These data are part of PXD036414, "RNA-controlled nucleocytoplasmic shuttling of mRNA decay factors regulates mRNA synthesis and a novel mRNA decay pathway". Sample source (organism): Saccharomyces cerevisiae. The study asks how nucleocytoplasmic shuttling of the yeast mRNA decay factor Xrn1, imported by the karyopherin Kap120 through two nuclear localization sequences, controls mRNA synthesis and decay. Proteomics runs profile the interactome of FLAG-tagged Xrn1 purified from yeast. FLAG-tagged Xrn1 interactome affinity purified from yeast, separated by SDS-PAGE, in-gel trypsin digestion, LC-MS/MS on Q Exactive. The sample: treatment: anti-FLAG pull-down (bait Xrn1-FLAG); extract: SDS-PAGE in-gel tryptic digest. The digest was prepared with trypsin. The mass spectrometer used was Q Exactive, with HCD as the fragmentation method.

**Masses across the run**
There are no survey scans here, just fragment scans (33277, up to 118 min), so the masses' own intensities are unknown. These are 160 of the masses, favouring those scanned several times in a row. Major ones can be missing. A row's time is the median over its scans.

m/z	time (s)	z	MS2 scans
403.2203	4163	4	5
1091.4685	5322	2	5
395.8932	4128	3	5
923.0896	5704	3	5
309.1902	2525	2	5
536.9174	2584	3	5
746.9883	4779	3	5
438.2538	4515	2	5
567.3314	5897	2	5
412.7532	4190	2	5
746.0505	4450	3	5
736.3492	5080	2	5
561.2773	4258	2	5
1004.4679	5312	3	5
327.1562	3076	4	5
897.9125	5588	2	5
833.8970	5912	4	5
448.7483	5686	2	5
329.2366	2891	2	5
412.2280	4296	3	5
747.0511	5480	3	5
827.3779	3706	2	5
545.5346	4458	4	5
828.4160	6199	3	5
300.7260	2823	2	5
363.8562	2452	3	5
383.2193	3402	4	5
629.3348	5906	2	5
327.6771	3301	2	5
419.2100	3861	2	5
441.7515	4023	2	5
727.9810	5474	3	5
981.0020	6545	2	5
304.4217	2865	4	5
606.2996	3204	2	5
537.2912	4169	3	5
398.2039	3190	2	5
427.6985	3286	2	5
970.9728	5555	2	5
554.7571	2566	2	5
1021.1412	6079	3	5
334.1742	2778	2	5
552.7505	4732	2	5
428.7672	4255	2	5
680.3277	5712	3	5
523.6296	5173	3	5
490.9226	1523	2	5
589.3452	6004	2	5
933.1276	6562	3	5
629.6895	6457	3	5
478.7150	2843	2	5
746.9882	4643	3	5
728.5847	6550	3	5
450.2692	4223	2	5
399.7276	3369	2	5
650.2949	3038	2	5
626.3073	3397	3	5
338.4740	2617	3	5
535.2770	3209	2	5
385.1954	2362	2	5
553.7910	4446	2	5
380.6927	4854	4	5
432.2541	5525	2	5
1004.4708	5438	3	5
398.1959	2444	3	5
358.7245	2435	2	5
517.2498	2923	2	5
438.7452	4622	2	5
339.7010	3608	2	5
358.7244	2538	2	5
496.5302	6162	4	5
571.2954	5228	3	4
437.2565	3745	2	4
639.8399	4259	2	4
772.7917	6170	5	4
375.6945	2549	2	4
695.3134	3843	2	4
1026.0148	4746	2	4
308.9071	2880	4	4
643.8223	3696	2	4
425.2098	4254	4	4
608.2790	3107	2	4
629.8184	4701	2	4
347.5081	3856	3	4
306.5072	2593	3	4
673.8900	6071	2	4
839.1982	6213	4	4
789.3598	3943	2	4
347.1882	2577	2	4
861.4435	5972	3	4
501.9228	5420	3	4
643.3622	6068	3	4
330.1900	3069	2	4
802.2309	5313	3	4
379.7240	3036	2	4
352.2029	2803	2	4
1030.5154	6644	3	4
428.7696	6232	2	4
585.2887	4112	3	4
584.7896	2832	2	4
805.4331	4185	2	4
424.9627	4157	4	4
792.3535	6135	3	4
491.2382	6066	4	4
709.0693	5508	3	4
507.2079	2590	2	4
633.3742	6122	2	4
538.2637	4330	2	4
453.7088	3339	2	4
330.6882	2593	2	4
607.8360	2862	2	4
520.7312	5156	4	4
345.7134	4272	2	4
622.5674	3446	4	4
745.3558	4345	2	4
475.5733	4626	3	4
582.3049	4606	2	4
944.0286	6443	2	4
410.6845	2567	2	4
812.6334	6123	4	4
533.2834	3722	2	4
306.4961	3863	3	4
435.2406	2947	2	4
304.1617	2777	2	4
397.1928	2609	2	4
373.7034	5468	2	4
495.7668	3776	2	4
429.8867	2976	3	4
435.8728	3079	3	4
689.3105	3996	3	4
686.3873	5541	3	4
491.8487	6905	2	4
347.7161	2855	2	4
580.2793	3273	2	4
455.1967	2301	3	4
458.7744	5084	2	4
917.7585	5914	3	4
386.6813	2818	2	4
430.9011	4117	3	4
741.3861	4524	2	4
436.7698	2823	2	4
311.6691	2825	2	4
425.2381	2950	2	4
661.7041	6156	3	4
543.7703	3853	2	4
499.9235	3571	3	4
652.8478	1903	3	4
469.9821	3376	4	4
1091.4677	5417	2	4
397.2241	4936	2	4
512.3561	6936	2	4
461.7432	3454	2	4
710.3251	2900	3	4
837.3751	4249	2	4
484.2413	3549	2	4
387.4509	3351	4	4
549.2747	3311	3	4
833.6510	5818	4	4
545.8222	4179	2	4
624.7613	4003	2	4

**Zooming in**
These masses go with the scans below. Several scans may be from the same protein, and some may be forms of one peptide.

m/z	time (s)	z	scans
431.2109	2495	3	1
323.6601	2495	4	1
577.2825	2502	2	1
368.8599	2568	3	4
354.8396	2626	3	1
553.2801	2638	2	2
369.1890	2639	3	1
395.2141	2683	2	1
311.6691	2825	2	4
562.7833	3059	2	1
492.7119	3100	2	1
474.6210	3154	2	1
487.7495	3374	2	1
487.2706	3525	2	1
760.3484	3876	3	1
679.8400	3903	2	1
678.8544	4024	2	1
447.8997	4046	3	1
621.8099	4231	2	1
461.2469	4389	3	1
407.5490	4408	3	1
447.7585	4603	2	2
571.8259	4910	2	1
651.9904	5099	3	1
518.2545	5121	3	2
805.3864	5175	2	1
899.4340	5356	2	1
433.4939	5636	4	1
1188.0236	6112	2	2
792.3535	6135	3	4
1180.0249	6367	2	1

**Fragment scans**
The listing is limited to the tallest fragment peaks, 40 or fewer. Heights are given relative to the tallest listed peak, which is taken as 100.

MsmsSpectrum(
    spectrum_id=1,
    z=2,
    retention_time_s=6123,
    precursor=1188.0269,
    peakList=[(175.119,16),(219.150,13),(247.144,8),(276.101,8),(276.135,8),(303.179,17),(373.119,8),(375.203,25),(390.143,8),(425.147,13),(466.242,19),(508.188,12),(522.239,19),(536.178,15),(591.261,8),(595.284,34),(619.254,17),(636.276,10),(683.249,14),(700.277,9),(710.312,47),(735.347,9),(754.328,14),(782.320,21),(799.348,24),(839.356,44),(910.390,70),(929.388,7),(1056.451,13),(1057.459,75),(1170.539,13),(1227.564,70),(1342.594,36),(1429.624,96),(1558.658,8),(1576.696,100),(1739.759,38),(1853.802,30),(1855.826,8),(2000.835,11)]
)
Assigned peaks:
1576.70: y13+
1429.62: y12+
1057.46: y8+
910.39: y7+
1227.56: y10+
710.31: y5+
839.36: y6+
1739.76: y14+
1342.59: y11+
595.28: y4+
1853.80: y15+
375.20: b3+
799.35: b6+
782.32: b6-NH3+
466.24: y3+
522.24: b4+
303.18: y2+
619.25: b5-NH3+
175.12: y1+
425.15: internal-M(ox)NY
1170.54: y9+
219.15: a2+
2000.84: y16+
636.28: b5+
735.35: b6-CH4SO+
390.14: internal-QM(ox)N
276.10: internal-QM(ox)
247.14: b2+
276.14: internal-FQ
929.39: b7-NH3+
Likeliest peptide: VFQM(ox)NYFSDGLFAEDEYQR, 0.90

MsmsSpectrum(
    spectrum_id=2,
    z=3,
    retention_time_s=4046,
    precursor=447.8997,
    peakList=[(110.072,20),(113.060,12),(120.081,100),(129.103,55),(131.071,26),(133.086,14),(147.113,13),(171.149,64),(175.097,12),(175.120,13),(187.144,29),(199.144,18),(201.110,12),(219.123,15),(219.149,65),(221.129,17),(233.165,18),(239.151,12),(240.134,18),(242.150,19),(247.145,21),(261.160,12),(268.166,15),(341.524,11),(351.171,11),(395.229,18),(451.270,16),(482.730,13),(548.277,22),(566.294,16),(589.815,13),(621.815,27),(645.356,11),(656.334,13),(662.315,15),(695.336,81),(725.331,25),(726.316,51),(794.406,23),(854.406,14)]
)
Assigned peaks:
120.08: immonium F
219.15: a2+
129.10: y1-H2O+
726.32: y6+
621.82: y10++
548.28: y9++
247.15: b2+
662.32: y6-CH4SO+
854.41: y7+
589.82: y10-CH4SO++
147.11: y1+
351.17: y3+
Likeliest peptide: VFLQKPYN(deam)M(ox)GK, 0.95

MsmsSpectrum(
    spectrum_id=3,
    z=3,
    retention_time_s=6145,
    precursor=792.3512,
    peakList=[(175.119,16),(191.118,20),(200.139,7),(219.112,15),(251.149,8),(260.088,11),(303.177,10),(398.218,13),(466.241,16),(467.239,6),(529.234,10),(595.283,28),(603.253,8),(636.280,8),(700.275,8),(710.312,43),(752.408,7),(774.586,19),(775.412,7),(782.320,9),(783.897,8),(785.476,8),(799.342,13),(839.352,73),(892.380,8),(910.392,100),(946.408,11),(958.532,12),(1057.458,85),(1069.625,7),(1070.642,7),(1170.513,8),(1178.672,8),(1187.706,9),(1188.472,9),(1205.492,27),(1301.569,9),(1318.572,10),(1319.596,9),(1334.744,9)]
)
Same neutral mass as scan 1, in a different charge state and at about the same time. Shared peaks include that scan's y1+, y2+, y3+, y4+, y5+, y6+, y7+ and y8+.
Assigned peaks:
910.39: y7+
1057.46: y8+
839.35: y6+
710.31: y5+
595.28: y4+
1205.49: b10+
191.12: internal-FA-CO
175.12: y1+
466.24: y3+
219.11: internal-FA
799.34: b6+
260.09: internal-SDG
946.41: b7+
303.18: y2+
529.23: y8++
1318.57: b11+
1188.47: b10-NH3+
782.32: b6-NH3+
636.28: b5+
892.38: y7-H2O+
Likeliest peptide: VFQM(ox)NYFSDGLFAEDEYQR, 0.99

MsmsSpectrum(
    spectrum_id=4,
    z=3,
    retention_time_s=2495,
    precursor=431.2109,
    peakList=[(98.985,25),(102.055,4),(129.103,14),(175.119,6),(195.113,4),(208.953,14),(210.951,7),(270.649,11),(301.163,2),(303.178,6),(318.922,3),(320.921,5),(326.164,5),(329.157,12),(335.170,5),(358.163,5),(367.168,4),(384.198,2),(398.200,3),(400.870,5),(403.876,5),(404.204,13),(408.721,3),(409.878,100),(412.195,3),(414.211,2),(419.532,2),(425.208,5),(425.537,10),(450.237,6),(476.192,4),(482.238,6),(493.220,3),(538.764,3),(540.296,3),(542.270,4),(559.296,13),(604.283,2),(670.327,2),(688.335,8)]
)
Assigned peaks:
409.88: precursor-CH4SO+++
559.30: y4+
329.16: b3+
425.54: precursor-NH3+++
688.34: y5+
175.12: y1+
482.24: y7++
450.24: y7-CH4SO++
303.18: y2+
358.16: b6-H2O++
425.21: precursor-H2O+++
102.06: immonium E
367.17: b6++
542.27: y4-NH3+
476.19: b4+
408.72: y6++
412.20: b4-CH4SO+
414.21: y3-NH3+
670.33: y5-H2O+
604.28: b5+
301.16: a3+
Likeliest peptide: GRDM(ox)KEQQQR, 0.99

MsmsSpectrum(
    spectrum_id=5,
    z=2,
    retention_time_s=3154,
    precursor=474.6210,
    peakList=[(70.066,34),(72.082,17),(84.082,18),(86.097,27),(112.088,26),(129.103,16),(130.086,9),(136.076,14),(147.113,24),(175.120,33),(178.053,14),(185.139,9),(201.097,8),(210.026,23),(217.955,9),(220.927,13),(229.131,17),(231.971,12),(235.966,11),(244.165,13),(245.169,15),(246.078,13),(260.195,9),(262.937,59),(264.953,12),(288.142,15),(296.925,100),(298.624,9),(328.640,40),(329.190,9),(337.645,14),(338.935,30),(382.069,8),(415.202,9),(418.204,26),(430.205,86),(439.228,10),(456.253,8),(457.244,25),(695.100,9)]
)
Assigned peaks: none made
Likeliest peptide: no confident match

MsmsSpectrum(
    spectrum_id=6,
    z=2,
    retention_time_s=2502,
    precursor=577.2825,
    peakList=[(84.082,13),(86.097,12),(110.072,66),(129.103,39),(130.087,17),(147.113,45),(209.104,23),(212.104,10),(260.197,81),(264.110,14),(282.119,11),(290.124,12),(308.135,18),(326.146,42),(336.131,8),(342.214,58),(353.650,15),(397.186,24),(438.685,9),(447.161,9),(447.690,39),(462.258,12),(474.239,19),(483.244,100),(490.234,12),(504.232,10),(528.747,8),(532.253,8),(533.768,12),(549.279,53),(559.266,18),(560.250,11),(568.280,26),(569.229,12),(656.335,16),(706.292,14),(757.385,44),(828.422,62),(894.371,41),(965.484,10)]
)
Assigned peaks:
483.24: y9++
260.20: y2+
110.07: immonium H
828.42: y8+
147.11: y1+
757.39: y7+
326.15: b3+
894.37: b9+
129.10: y1-H2O+
447.69: b9++
568.28: precursor-H2O++
397.19: b4+
209.10: internal-HA
474.24: y9-H2O++
308.14: b3-H2O+
130.09: y1-NH3+
656.34: y6+
264.11: internal-GHS-H2O
84.08: immonium K-NH3
533.77: y10++
86.10: immonium L/I
462.26: y4+
282.12: internal-GHS
965.48: y9+
504.23: b10++
438.69: b9-H2O++
Likeliest peptide: STHATGHSDIK, 0.99

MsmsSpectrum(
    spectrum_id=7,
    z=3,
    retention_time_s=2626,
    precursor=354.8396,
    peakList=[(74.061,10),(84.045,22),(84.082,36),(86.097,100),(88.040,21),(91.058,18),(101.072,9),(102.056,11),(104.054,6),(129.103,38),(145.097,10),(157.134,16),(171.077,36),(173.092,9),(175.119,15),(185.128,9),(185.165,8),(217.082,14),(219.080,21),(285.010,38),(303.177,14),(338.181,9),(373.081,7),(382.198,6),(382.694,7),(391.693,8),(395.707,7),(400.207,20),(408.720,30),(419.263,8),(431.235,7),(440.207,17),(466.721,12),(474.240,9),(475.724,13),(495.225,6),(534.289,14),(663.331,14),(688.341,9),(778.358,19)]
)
Compared with scan 4, this peptide measures about 229.11 Da lighter. Recurring here: scan 4's y1+, y2+, y5+ and y6++.
Assigned peaks:
84.08: immonium K-NH3
408.72: y6++
84.05: immonium E-H2O
219.08: a2+
88.04: a1+
400.21: y6-NH3++
175.12: y1+
303.18: y2+
102.06: immonium E
688.34: y5+
101.07: immonium Q
474.24: y7++
431.24: y3+
104.05: immonium M
Likeliest peptide: DMKEQQQR, 0.99

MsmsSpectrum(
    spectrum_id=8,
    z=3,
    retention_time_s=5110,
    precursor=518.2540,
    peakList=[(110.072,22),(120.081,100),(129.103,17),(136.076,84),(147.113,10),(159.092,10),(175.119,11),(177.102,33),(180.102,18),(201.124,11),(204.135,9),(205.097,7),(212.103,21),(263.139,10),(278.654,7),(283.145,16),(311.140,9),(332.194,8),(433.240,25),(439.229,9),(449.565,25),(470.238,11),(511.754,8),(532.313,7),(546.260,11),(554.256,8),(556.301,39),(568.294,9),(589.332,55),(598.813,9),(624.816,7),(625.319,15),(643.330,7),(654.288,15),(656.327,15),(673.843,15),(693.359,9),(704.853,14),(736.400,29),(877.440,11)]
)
Assigned peaks:
120.08: immonium F
136.08: immonium Y
589.33: y6+
177.10: internal-FG-CO
736.40: y7+
433.24: y4+
129.10: y1-H2O+
283.15: a2+
654.29: b5+
201.12: internal-VT
147.11: y1+
204.14: y2+
311.14: b2+
332.19: y3+
205.10: internal-FG
532.31: y5+
Likeliest peptide: FYTNQYFGVTQGK, 0.99

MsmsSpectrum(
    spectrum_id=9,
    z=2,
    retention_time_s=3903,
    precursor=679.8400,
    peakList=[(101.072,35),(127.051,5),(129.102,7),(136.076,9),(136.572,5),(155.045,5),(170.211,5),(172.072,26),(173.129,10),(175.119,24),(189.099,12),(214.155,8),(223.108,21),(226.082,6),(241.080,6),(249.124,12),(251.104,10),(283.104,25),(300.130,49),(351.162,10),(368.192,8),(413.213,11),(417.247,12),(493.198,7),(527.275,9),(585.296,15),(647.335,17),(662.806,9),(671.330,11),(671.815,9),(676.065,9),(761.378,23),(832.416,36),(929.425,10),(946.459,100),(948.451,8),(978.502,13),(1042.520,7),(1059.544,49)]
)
Assigned peaks:
946.46: y8+
300.13: b3+
1059.54: y9+
832.42: y7+
101.07: immonium Q
172.07: b2+
283.10: b3-NH3+
175.12: y1+
761.38: y6+
647.34: y5+
585.30: y10-H2O++
417.25: y3+
413.21: b4+
929.43: y8-NH3+
1042.52: y9-NH3+
155.05: b2-NH3+
Likeliest peptide: GNQLNANTELER, 0.99

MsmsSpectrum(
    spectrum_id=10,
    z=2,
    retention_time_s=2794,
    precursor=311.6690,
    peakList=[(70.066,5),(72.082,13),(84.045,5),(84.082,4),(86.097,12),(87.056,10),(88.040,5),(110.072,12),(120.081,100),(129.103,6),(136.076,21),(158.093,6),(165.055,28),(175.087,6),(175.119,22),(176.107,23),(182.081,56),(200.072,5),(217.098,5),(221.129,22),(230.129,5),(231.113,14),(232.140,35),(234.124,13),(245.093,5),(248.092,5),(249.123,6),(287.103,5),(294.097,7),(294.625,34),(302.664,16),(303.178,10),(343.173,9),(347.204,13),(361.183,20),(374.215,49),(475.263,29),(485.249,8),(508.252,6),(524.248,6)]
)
Assigned peaks: none made
Likeliest peptide: not identified

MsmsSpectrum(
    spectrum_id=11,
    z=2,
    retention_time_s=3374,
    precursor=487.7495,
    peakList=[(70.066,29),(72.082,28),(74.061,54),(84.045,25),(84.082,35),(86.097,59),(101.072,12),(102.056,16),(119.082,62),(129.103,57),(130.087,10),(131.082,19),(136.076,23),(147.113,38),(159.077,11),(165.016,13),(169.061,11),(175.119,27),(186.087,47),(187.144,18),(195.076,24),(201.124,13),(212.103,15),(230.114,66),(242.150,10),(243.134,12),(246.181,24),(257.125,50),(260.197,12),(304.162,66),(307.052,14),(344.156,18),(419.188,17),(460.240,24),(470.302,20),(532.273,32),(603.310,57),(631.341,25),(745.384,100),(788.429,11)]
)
Assigned peaks:
745.38: y6+
230.11: b2+
304.16: y2+
86.10: immonium L/I
74.06: a1+
532.27: y4+
72.08: immonium V
175.12: y1+
84.05: immonium E-H2O
631.34: y5+
344.16: b3+
419.19: y3+
102.06: immonium E
212.10: b2-H2O+
101.07: immonium Q
Likeliest peptide: TQNVIDER, 0.99

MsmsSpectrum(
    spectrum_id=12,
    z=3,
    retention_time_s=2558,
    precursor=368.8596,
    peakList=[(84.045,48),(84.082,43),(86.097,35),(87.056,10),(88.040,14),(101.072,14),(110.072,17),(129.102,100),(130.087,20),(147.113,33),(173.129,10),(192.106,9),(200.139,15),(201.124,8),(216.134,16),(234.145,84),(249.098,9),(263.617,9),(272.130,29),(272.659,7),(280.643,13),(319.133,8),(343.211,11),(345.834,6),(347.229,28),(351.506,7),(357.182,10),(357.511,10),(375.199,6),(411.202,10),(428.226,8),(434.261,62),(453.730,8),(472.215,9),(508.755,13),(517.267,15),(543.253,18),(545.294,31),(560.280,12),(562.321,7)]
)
Assigned peaks:
129.10: y1-H2O+
234.15: y2+
434.26: y4+
84.05: immonium Q-NH3
84.08: immonium K-NH3
86.10: immonium L/I
147.11: y1+
545.29: y5-NH3+
272.13: b5++
347.23: y3+
130.09: y1-NH3+
543.25: b5+
216.13: y2-H2O+
200.14: b2+
517.27: y9++
88.04: immonium D
101.07: immonium Q
508.76: y9-NH3++
87.06: immonium N
173.13: internal-SL-CO
411.20: b4-NH3+
263.62: b5-NH3++
472.22: internal-KNND
428.23: b4+
201.12: internal-SL
562.32: y5+
272.66: y5-H2O++
Likeliest peptide: AKNNDQSLSK, 0.99

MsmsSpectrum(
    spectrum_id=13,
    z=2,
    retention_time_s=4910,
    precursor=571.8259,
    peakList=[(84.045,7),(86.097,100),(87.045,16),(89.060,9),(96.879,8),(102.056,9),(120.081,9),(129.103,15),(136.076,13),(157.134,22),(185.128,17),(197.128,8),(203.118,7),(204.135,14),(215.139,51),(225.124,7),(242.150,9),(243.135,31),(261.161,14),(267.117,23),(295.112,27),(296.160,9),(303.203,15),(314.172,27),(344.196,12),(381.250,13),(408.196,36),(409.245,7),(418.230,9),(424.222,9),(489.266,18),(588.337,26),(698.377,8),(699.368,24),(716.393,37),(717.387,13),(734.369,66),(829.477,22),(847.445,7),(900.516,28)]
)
Assigned peaks:
86.10: immonium L/I
215.14: a2+
716.39: y7+
243.14: b2+
900.52: y9+
314.17: b3+
588.34: y6+
699.37: y7-NH3+
829.48: y8+
157.13: internal-LA-CO
489.27: y5+
185.13: internal-LA
129.10: y1-H2O+
303.20: y3+
204.14: y2+
242.15: internal-IQ
418.23: y4+
296.16: b3-H2O+
102.06: a1+
409.25: b4-H2O+
84.05: immonium E-H2O
225.12: b2-H2O+
Likeliest peptide: ELAIQVADVGK, 0.99

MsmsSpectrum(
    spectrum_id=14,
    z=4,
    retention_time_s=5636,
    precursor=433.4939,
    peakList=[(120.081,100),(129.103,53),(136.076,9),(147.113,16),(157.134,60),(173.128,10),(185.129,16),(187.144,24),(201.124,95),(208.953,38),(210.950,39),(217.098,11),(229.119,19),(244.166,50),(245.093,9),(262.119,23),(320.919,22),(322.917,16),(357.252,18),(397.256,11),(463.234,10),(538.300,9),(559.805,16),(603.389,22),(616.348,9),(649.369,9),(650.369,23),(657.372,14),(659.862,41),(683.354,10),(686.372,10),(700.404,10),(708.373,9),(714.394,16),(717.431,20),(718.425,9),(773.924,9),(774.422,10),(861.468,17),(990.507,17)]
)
Assigned peaks:
120.08: immonium F
157.13: a2+
129.10: y1-H2O+
659.86: y11++
990.51: y8+
861.47: y7+
147.11: y1+
559.81: y9++
714.39: y6+
185.13: b2+
657.37: y5+
397.26: y3+
774.42: y13++ iso1
773.92: y13++
136.08: immonium Y
616.35: y10++
Likeliest peptide: ALDLSLKEFGPYHIK, 0.99

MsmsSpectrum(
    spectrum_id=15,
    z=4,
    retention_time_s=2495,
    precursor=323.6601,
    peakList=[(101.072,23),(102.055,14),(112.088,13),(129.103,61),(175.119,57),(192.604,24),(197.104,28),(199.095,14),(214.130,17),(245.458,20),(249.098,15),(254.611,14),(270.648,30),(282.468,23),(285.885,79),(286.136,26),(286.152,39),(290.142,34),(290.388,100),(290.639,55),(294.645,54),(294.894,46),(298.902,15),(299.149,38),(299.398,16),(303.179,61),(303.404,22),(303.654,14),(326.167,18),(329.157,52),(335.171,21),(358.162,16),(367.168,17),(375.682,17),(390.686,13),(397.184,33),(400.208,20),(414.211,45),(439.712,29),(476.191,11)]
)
Same neutral mass as scan 4, at another charge and at about the same time. Shared peaks include scan 4's b3+, b4+, b6++, y1+ and y2+.
Assigned peaks:
303.18: y2+
175.12: y1+
329.16: b3+
414.21: y3-NH3+
286.15: y2-NH3+
197.10: b2-NH3+
101.07: immonium Q
400.21: y6-NH3++
214.13: b2+
367.17: b6++
358.16: b6-H2O++
102.06: immonium E
112.09: immonium R-NH3
476.19: b4+
Likeliest peptide: GRDM(ox)KEQQQR, 0.99

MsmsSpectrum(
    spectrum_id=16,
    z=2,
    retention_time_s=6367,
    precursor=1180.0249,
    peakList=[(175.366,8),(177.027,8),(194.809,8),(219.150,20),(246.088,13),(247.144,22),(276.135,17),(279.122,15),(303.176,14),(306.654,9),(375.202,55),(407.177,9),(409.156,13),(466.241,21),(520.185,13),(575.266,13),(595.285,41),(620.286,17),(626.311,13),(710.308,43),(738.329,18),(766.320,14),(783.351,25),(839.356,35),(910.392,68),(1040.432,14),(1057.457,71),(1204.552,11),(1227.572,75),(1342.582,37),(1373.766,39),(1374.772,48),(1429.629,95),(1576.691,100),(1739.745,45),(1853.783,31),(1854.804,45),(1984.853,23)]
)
Compared with scan 3, the neutral mass is about 16.00 Da lighter. Recurring here: that scan's y2+, y3+, y4+, y5+, y6+, y7+ and y8+. Shifted by that mass: that scan's b5+ to 620.29, b6+ to 783.35.
Assigned peaks:
1576.69: y13+
1429.63: y12+
1227.57: y10+
1057.46: y8+
910.39: y7+
375.20: b3+
1739.75: y14+
710.31: y5+
595.29: y4+
1342.58: y11+
839.36: y6+
1853.78: y15+
783.35: b6+
1984.85: y16+
247.14: b2+
466.24: y3+
219.15: a2+
620.29: b5+
276.14: internal-FQ
303.18: y2+
766.32: b6-NH3+
1040.43: y8-NH3+
409.16: internal-MNY
246.09: internal-MN
407.18: internal-FQM
Likeliest peptide: VFQMNYFSDGLFAEDEYQR, 0.99

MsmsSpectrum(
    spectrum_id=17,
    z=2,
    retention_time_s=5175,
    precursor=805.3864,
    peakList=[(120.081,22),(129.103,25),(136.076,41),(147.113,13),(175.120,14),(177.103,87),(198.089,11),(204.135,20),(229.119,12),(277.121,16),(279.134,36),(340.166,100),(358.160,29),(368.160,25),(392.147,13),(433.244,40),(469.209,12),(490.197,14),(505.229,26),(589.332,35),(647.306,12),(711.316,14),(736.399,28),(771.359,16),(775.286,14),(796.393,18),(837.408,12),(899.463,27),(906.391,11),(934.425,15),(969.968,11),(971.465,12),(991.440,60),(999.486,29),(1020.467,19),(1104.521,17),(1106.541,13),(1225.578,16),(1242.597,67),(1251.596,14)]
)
Compared with scan 8, this peptide measures about 57.02 Da heavier. Recurring here: that scan's y1+, y2+, y4+, y6+ and y7+. Moved by the same mass: scan 8's b2+ to 368.16, b5+ to 711.32.
Assigned peaks:
340.17: a2+
177.10: a1+
1242.60: y11+
136.08: immonium Y
433.24: y4+
589.33: y6+
736.40: y7+
899.46: y8+
129.10: y1-H2O+
368.16: b2+
120.08: immonium F
204.14: y2+
1225.58: y11-NH3+
711.32: b5+
147.11: y1+
469.21: b3+
Likeliest peptide: (cam)-FYTNQYFGVTQGK, 0.70

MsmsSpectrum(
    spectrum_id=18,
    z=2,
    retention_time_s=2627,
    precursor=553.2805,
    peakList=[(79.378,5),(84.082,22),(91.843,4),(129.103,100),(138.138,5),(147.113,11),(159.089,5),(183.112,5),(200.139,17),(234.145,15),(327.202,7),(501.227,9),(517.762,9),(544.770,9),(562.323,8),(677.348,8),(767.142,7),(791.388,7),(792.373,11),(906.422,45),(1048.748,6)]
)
Against scan 12, this peptide measures about 0.99 Da heavier. Shared peaks include scan 12's b2+, y1+, y2+ and y5+. Shifted by that mass, divided by the ion's charge: scan 12's y9++ to 517.76.
Assigned peaks:
129.10: y1-H2O+
906.42: y8+
84.08: immonium K-NH3
200.14: b2+
234.15: y2+
147.11: y1+
792.37: y7+
544.77: precursor-NH3++
517.76: y9++
562.32: y5+
677.35: y6+
183.11: b2-NH3+
Likeliest peptide: AKNN(deam)DQSLSK, 0.65 or AKN(deam)NDQSLSK, 0.35

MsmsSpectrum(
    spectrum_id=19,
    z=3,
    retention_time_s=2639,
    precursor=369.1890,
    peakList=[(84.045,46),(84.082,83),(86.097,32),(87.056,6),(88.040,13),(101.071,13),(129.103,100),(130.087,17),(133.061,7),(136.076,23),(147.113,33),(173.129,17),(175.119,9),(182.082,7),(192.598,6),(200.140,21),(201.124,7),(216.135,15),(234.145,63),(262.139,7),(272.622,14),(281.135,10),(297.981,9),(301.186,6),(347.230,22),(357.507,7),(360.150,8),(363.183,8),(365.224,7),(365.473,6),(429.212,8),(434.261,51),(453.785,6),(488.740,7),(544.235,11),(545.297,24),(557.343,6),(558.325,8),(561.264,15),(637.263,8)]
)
Compared with scan 12, the neutral mass is about 0.99 Da heavier. Shared peaks include that scan's b2+, y1+, y2+, y3+ and y4+. Shifted by that mass, divided by the ion's charge: scan 12's b4+ to 429.21, b5+ to 544.24, b5++ to 272.62.
Assigned peaks:
129.10: y1-H2O+
84.08: immonium K-NH3
234.15: y2+
434.26: y4+
84.05: immonium Q-NH3
147.11: y1+
86.10: immonium L/I
545.30: y5-NH3+
347.23: y3+
200.14: b2+
130.09: y1-NH3+
173.13: internal-SL-CO
216.14: y2-H2O+
272.62: b5++
88.04: immonium D
101.07: immonium Q
544.24: b5+
429.21: b4+
363.18: precursor-H2O+++
201.12: internal-SL
87.06: immonium N
Likeliest peptide: AKNN(deam)DQSLSK, 0.50 or AKN(deam)NDQSLSK, 0.45

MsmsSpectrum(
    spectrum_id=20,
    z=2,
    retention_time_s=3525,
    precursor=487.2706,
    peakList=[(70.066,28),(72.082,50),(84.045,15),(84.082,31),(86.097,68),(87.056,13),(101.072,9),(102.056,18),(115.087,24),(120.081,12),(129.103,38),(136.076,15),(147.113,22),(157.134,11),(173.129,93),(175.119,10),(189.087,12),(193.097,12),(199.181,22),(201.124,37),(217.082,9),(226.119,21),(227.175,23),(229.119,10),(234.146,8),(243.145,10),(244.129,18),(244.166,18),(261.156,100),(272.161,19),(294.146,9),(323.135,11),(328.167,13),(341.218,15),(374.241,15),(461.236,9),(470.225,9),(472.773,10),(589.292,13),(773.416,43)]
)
Assigned peaks:
261.16: y2+
173.13: a2+
86.10: immonium L/I
773.42: y7+
129.10: y1-H2O+
201.12: b2+
84.08: immonium K-NH3
147.11: y1+
272.16: b3+
102.06: immonium E
244.13: y2-NH3+
244.17: a3+
84.05: immonium E-H2O
87.06: immonium N
589.29: y5+
243.15: y2-H2O+
101.07: immonium Q
461.24: y4+
Likeliest peptide: SIAIQAENK, 0.99

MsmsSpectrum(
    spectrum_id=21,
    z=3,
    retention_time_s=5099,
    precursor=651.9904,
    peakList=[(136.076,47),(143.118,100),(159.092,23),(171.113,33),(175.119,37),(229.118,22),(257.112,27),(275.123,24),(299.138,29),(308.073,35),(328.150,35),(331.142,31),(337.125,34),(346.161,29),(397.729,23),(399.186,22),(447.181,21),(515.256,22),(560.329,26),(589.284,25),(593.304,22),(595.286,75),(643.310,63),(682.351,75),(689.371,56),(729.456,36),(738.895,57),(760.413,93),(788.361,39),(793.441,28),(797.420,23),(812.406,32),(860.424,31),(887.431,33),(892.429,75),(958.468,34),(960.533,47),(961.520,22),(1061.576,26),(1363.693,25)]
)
Assigned peaks:
143.12: a2+
760.41: y6+
595.29: y15+++
892.43: y15++
682.35: y12++
738.90: y13++
689.37: y5+
960.53: y8+
175.12: y1+
308.07: internal-C(cam)M(ox)
171.11: b2+
812.41: y14++
860.42: y15-CH4SO++
331.14: b3+
560.33: y4+
1061.58: y9+
1363.69: y12+
159.09: immonium W
Likeliest peptide: AVC(cam)M(ox)LSNTTSIAEAWKR, 0.99

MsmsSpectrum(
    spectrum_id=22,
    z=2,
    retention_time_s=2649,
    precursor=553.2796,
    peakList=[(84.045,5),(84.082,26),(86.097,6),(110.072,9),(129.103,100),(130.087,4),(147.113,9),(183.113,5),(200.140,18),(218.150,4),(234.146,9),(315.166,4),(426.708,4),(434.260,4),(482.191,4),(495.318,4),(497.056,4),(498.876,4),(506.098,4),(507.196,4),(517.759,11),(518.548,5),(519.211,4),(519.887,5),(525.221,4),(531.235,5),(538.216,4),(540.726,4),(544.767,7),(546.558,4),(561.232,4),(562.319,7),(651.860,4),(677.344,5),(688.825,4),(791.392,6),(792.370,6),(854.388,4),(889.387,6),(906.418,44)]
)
Relative to scan 12, the neutral mass is about 0.99 Da heavier. Recurring here: that scan's b2+, y1+, y2+, y4+ and y5+. Shifted by that mass, divided by the ion's charge: scan 12's y9++ to 517.76.
Assigned peaks:
129.10: y1-H2O+
906.42: y8+
84.08: immonium K-NH3
200.14: b2+
517.76: y9++
234.15: y2+
147.11: y1+
544.77: precursor-NH3++
562.32: y5+
86.10: immonium L/I
889.39: y8-NH3+
791.39: y7+
84.05: immonium Q-NH3
183.11: b2-NH3+
677.34: y6+
315.17: b3+
434.26: y4+
130.09: y1-NH3+
Likeliest peptide: AKN(deam)NDQSLSK, 0.90 or AKNN(deam)DQSLSK, 0.05

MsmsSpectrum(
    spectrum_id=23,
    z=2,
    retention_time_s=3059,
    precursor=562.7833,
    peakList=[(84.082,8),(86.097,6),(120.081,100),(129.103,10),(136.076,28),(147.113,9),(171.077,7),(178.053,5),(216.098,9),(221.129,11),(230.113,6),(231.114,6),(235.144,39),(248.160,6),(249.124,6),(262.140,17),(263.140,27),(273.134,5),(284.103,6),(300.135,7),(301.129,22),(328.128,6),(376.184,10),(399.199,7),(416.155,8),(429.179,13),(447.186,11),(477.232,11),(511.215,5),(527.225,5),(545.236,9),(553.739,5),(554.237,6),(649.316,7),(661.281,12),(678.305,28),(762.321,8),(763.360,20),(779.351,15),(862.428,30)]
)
Assigned peaks:
235.14: a2+
862.43: y8+
136.08: immonium Y
263.14: b2+
763.36: y7+
129.10: y1-H2O+
147.11: y1+
84.08: immonium K-NH3
649.32: y6+
248.16: y2+
273.13: y5-NH3++
Likeliest peptide: VYVNSQADTK, 0.99

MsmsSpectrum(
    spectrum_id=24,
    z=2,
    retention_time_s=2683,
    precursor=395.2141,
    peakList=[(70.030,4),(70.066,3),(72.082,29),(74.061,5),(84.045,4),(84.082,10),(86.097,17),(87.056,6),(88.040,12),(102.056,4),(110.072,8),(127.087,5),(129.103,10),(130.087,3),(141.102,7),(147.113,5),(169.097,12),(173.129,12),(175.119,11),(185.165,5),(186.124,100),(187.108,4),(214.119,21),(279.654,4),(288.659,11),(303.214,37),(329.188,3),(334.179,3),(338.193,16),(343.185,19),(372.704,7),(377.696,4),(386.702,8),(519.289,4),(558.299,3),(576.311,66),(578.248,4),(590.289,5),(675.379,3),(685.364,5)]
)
Assigned peaks:
186.12: a2+
576.31: y5+
303.21: y2+
72.08: immonium V
214.12: b2+
338.19: y6++
88.04: immonium D
175.12: y1+
288.66: y5++
84.08: immonium K-NH3
386.70: precursor-NH3++
87.06: a1+
74.06: immonium T
519.29: y4+
279.65: y5-H2O++
558.30: y5-H2O+
329.19: y6-H2O++
675.38: y6+
Likeliest peptide: NVGTDKR, 0.98

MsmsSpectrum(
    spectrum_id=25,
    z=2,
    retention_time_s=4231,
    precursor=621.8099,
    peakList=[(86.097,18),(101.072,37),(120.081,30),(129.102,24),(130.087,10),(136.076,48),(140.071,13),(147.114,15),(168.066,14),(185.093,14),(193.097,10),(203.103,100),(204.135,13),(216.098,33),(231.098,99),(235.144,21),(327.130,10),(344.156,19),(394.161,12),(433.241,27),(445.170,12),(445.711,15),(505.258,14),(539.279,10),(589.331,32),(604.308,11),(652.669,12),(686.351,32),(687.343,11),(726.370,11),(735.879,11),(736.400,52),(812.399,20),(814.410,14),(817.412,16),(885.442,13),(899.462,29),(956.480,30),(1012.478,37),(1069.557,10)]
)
Compared with scan 8, the neutral mass is about 310.13 Da lighter. The peaks in common include scan 8's y1+, y2+, y4+, y6+ and y7+. Moved by the same mass: that scan's b5+ to 344.16 (b3+ here).
Assigned peaks:
736.40: y7+
136.08: immonium Y
101.07: immonium Q
216.10: b2+
589.33: y6+
120.08: immonium F
899.46: y8+
433.24: y4+
129.10: y1-H2O+
344.16: b3+
147.11: y1+
505.26: y9-H2O++
204.14: y2+
130.09: y1-NH3+
327.13: b3-NH3+
Likeliest peptide: TNQYFGVTQGK, 0.99

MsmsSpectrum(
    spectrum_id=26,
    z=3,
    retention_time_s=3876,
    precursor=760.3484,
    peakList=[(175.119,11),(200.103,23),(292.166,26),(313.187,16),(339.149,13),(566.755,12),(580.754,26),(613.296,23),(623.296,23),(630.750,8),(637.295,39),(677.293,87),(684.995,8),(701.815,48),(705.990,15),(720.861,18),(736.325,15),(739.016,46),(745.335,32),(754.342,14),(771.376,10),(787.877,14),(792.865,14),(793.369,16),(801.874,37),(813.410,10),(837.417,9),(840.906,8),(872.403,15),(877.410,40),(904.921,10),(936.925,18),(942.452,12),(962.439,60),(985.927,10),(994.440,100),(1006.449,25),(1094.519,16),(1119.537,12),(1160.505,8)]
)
Assigned peaks:
994.44: y16++
677.29: y5+
962.44: y16-CH4SO++
701.82: b11++
739.02: precursor-CH4SO+++
877.41: y7+
637.30: b10++
801.87: b13++
745.34: b12++
580.75: b9++
292.17: b2+
1006.45: y8+
613.30: y5-CH4SO+
936.93: y15++
793.37: b13-NH3++
872.40: y14++
736.33: b12-H2O++
705.99: y17+++
792.87: b13-H2O++
754.34: precursor-H2O+++
339.15: y5++
1119.54: y9+
942.45: y8-CH4SO+
175.12: y1+
904.92: y15-CH4SO++
813.41: y7-CH4SO+
985.93: y16-NH3++
771.38: y12++
1160.51: b9+
Likeliest peptide: YKDESDREHLESLPEM(ox)ER, 0.99

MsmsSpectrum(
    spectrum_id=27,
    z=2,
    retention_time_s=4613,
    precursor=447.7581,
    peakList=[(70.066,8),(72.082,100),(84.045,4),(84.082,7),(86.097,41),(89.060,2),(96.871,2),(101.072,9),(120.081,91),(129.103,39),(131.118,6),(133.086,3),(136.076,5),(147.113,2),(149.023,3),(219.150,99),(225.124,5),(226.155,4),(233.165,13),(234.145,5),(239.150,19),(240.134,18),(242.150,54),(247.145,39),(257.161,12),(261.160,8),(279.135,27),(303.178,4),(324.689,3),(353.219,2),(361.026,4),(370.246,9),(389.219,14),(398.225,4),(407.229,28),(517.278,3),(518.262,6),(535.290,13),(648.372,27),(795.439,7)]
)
Against scan 2, this peptide measures about 447.18 Da lighter. Shared peaks include scan 2's b2+. Moved by the same mass, divided by the ion's charge: scan 2's y6+ to 279.14 (y2+ here), y7+ to 407.23 (y3+ here), y9++ to 324.69 (y5++ here), y10++ to 398.23 (y6++ here).
Assigned peaks:
72.08: immonium V
219.15: a2+
120.08: immonium F
242.15: internal-LQ
86.10: immonium L/I
247.15: b2+
407.23: y3+
279.14: y2+
648.37: y5+
389.22: y3-H2O+
233.17: internal-FL-CO
535.29: y4+
257.16: internal-QK
370.25: internal-LQK
101.07: immonium Q
70.07: immonium P
261.16: internal-FL
795.44: y6+
84.08: immonium K-NH3
518.26: y4-NH3+
136.08: immonium Y
398.23: y6++
226.16: internal-KP
84.05: immonium Q-NH3
324.69: y5++
517.28: y4-H2O+
Likeliest peptide: VFLQKPY, 0.99

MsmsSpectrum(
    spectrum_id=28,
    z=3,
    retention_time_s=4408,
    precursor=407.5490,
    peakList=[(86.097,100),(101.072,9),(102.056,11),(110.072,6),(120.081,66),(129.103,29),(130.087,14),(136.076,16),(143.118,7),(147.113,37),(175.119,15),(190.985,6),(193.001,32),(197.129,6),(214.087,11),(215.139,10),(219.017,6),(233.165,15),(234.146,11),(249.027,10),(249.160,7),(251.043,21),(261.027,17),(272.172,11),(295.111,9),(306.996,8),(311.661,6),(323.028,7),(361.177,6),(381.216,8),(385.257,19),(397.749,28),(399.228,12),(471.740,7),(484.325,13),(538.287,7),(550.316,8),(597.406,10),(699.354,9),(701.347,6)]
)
Assigned peaks:
86.10: immonium L/I
120.08: immonium F
147.11: y1+
129.10: y1-H2O+
233.17: a2+
130.09: y1-NH3+
102.06: immonium E
471.74: y8-H2O++
110.07: immonium H
Likeliest peptide: FIESHAEFIK, 0.60

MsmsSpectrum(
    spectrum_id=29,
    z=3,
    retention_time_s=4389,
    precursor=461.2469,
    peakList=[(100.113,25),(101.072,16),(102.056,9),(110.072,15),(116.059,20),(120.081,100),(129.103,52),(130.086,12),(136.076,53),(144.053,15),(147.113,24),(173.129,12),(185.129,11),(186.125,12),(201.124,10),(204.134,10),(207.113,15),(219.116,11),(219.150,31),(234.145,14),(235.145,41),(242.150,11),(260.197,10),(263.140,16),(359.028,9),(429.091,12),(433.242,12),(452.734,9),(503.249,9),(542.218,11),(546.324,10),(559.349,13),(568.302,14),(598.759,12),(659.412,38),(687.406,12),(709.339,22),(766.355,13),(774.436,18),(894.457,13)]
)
Compared with scan 2, the neutral mass is about 40.04 Da heavier. The peaks in common include scan 2's y1+. Moved by the same mass, divided by the ion's charge: scan 2's y7+ to 894.46, y9++ to 568.30.
Assigned peaks:
120.08: immonium F
136.08: immonium Y
129.10: y1-H2O+
219.15: a2+
147.11: y1+
709.34: y6+
101.07: immonium Q
568.30: y9++
894.46: y7+
130.09: y1-NH3+
186.13: y2-H2O+
204.13: y2+
503.25: y8-NH3++
Likeliest peptide: VFLQK(cam)PYNMGK, 0.55 or VFLQKPYNM(cam)GK, 0.15

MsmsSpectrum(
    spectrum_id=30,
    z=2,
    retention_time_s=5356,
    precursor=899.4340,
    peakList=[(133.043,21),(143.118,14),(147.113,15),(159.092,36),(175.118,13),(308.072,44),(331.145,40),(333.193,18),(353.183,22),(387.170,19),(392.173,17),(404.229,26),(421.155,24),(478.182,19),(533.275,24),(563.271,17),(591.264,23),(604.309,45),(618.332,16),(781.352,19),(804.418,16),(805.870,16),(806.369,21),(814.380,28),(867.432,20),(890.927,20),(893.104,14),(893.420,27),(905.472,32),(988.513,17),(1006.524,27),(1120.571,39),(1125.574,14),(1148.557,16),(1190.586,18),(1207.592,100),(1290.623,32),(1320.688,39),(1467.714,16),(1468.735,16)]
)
Relative to scan 21, this peptide measures about 156.10 Da lighter. Shared peaks include that scan's b3+. Shifted by that mass: scan 21's y4+ to 404.23 (y3+ here), y5+ to 533.28 (y4+ here), y6+ to 604.31 (y5+ here), y9+ to 905.47 (y8+ here), y12+ to 1207.59 (y11+ here).
Assigned peaks:
1207.59: y11+
604.31: y5+
308.07: internal-C(cam)M(ox)
331.15: b3+
1120.57: y10+
1320.69: y12+
159.09: immonium W
905.47: y8+
814.38: y14++
1006.52: y9+
404.23: y3+
533.28: y4+
421.16: internal-C(cam)M(ox)L
591.26: b5+
806.37: y14-NH3++ iso1
133.04: immonium C(cam)
867.43: precursor-CH4SO++
890.93: precursor-NH3++
387.17: internal-EAW
478.18: b4+
333.19: y2+
1190.59: y11-NH3+
988.51: y9-H2O+
563.27: a5+
1467.71: y13+
804.42: y7+
805.87: y14-NH3++
147.11: y1+
143.12: a2+
Likeliest peptide: AVC(cam)M(ox)LSNTTSIAEAWK, 0.99

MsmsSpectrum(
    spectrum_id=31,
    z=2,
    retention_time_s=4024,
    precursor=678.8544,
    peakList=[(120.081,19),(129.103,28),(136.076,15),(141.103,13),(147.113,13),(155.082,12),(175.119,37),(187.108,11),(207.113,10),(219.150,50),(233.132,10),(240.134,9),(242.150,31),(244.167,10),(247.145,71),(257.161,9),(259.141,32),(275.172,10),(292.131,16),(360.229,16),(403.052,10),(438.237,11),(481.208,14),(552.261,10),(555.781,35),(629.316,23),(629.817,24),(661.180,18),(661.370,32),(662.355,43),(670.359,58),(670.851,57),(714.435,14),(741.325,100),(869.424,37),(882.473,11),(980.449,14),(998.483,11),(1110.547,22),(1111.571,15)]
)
Compared with scan 27, this peptide measures about 462.19 Da heavier. The peaks in common include scan 27's b2+. Moved by the same mass, divided by the ion's charge: that scan's y2+ to 741.33 (y6+ here), y3+ to 869.42 (y7+ here), y5++ to 555.78 (y9++ here), y6++ to 629.32 (y10++ here).
Assigned peaks:
741.33: y6+
247.15: b2+
219.15: a2+
869.42: y7+
555.78: y9++
242.15: internal-LQ
129.10: y1-H2O+
629.82: y10++ iso1
629.32: y10++
120.08: immonium F
360.23: b3+
136.08: immonium Y
980.45: y8-NH3+
481.21: y4+
147.11: y1+
187.11: y2-NH3+
257.16: internal-QK
Likeliest peptide: VFLQKPYNM(diox)GK, 0.90

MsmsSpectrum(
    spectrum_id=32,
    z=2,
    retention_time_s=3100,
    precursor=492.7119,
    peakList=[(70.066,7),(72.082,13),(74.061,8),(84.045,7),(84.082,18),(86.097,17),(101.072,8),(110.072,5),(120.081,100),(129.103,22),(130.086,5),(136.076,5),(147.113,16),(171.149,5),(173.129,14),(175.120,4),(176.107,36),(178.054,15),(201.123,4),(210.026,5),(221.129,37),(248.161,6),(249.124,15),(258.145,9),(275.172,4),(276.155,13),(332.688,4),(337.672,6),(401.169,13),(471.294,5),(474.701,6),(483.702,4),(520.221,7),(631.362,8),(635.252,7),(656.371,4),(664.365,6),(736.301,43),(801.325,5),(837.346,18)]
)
Assigned peaks: none made
Likeliest peptide: not identified

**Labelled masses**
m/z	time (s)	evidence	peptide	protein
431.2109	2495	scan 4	GRDM(ox)KEQQQR	RTF1
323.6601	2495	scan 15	GRDM(ox)KEQQQR	RTF1
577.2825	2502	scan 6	STHATGHSDIK	RTF1
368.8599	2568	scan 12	AKNNDQSLSK	RTF1
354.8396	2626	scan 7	DMKEQQQR	RTF1
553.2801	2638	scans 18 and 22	AKN(deam)NDQSLSK (site uncertain)	RTF1
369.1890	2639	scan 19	AKNN(deam)DQSLSK (site uncertain)	RTF1
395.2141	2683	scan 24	NVGTDKR	RTF1
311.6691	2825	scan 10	unknown	-
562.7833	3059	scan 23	VYVNSQADTK	HIS7
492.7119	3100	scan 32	unknown	-
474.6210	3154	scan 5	unknown	-
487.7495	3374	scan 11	TQNVIDER	UTP7
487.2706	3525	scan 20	SIAIQAENK	RPM2
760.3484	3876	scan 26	YKDESDREHLESLPEM(ox)ER	RTF1
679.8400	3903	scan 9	GNQLNANTELER	RSP5
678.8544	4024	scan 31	VFLQKPYNM(diox)GK	RTF1
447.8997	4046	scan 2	VFLQKPYN(deam)M(ox)GK	RTF1
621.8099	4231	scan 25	TNQYFGVTQGK	RTF1
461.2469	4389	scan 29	VFLQK(cam)PYNMGK (uncertain)	RTF1, if the peptide is right
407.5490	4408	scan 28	FIESHAEFIK (uncertain)	RPM2, if the peptide is right
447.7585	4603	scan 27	VFLQKPY	RTF1
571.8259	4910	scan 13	ELAIQVADVGK	DRS1
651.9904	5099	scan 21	AVC(cam)M(ox)LSNTTSIAEAWKR	TUB1
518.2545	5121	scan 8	FYTNQYFGVTQGK	RTF1
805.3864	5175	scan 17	(cam)-FYTNQYFGVTQGK (uncertain)	RTF1, if the peptide is right
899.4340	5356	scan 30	AVC(cam)M(ox)LSNTTSIAEAWK	TUB1
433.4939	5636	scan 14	ALDLSLKEFGPYHIK	UTP7
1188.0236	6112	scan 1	VFQM(ox)NYFSDGLFAEDEYQR	RTF1
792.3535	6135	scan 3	VFQM(ox)NYFSDGLFAEDEYQR	RTF1
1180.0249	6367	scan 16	VFQMNYFSDGLFAEDEYQR	RTF1

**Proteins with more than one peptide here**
- Scans 1, 2, 3, 4, 6, 7, 8, 12, 15, 16, 18, 19, 22, 24, 25, 26, 27 and 31: 11 peptides of RNA polymerase-associated protein RTF1 (RTF1, P53064). These scans cover residues 32-41, 86-103, 127-136, 152-162, 275-281, 295-318 and 322-340 of its 558 residues. Scans 17 and 29 may belong here too.
- Scans 11 and 14: 2 peptides of U3 small nucleolar RNA-associated protein 7 (UTP7, P40055). These scans cover residues 103-117 and 505-512 of its 554 residues.
- Scans 21 and 30: 2 peptides of Tubulin alpha-1 chain (TUB1, P09733). These scans cover residues 375-391 of its 447 residues.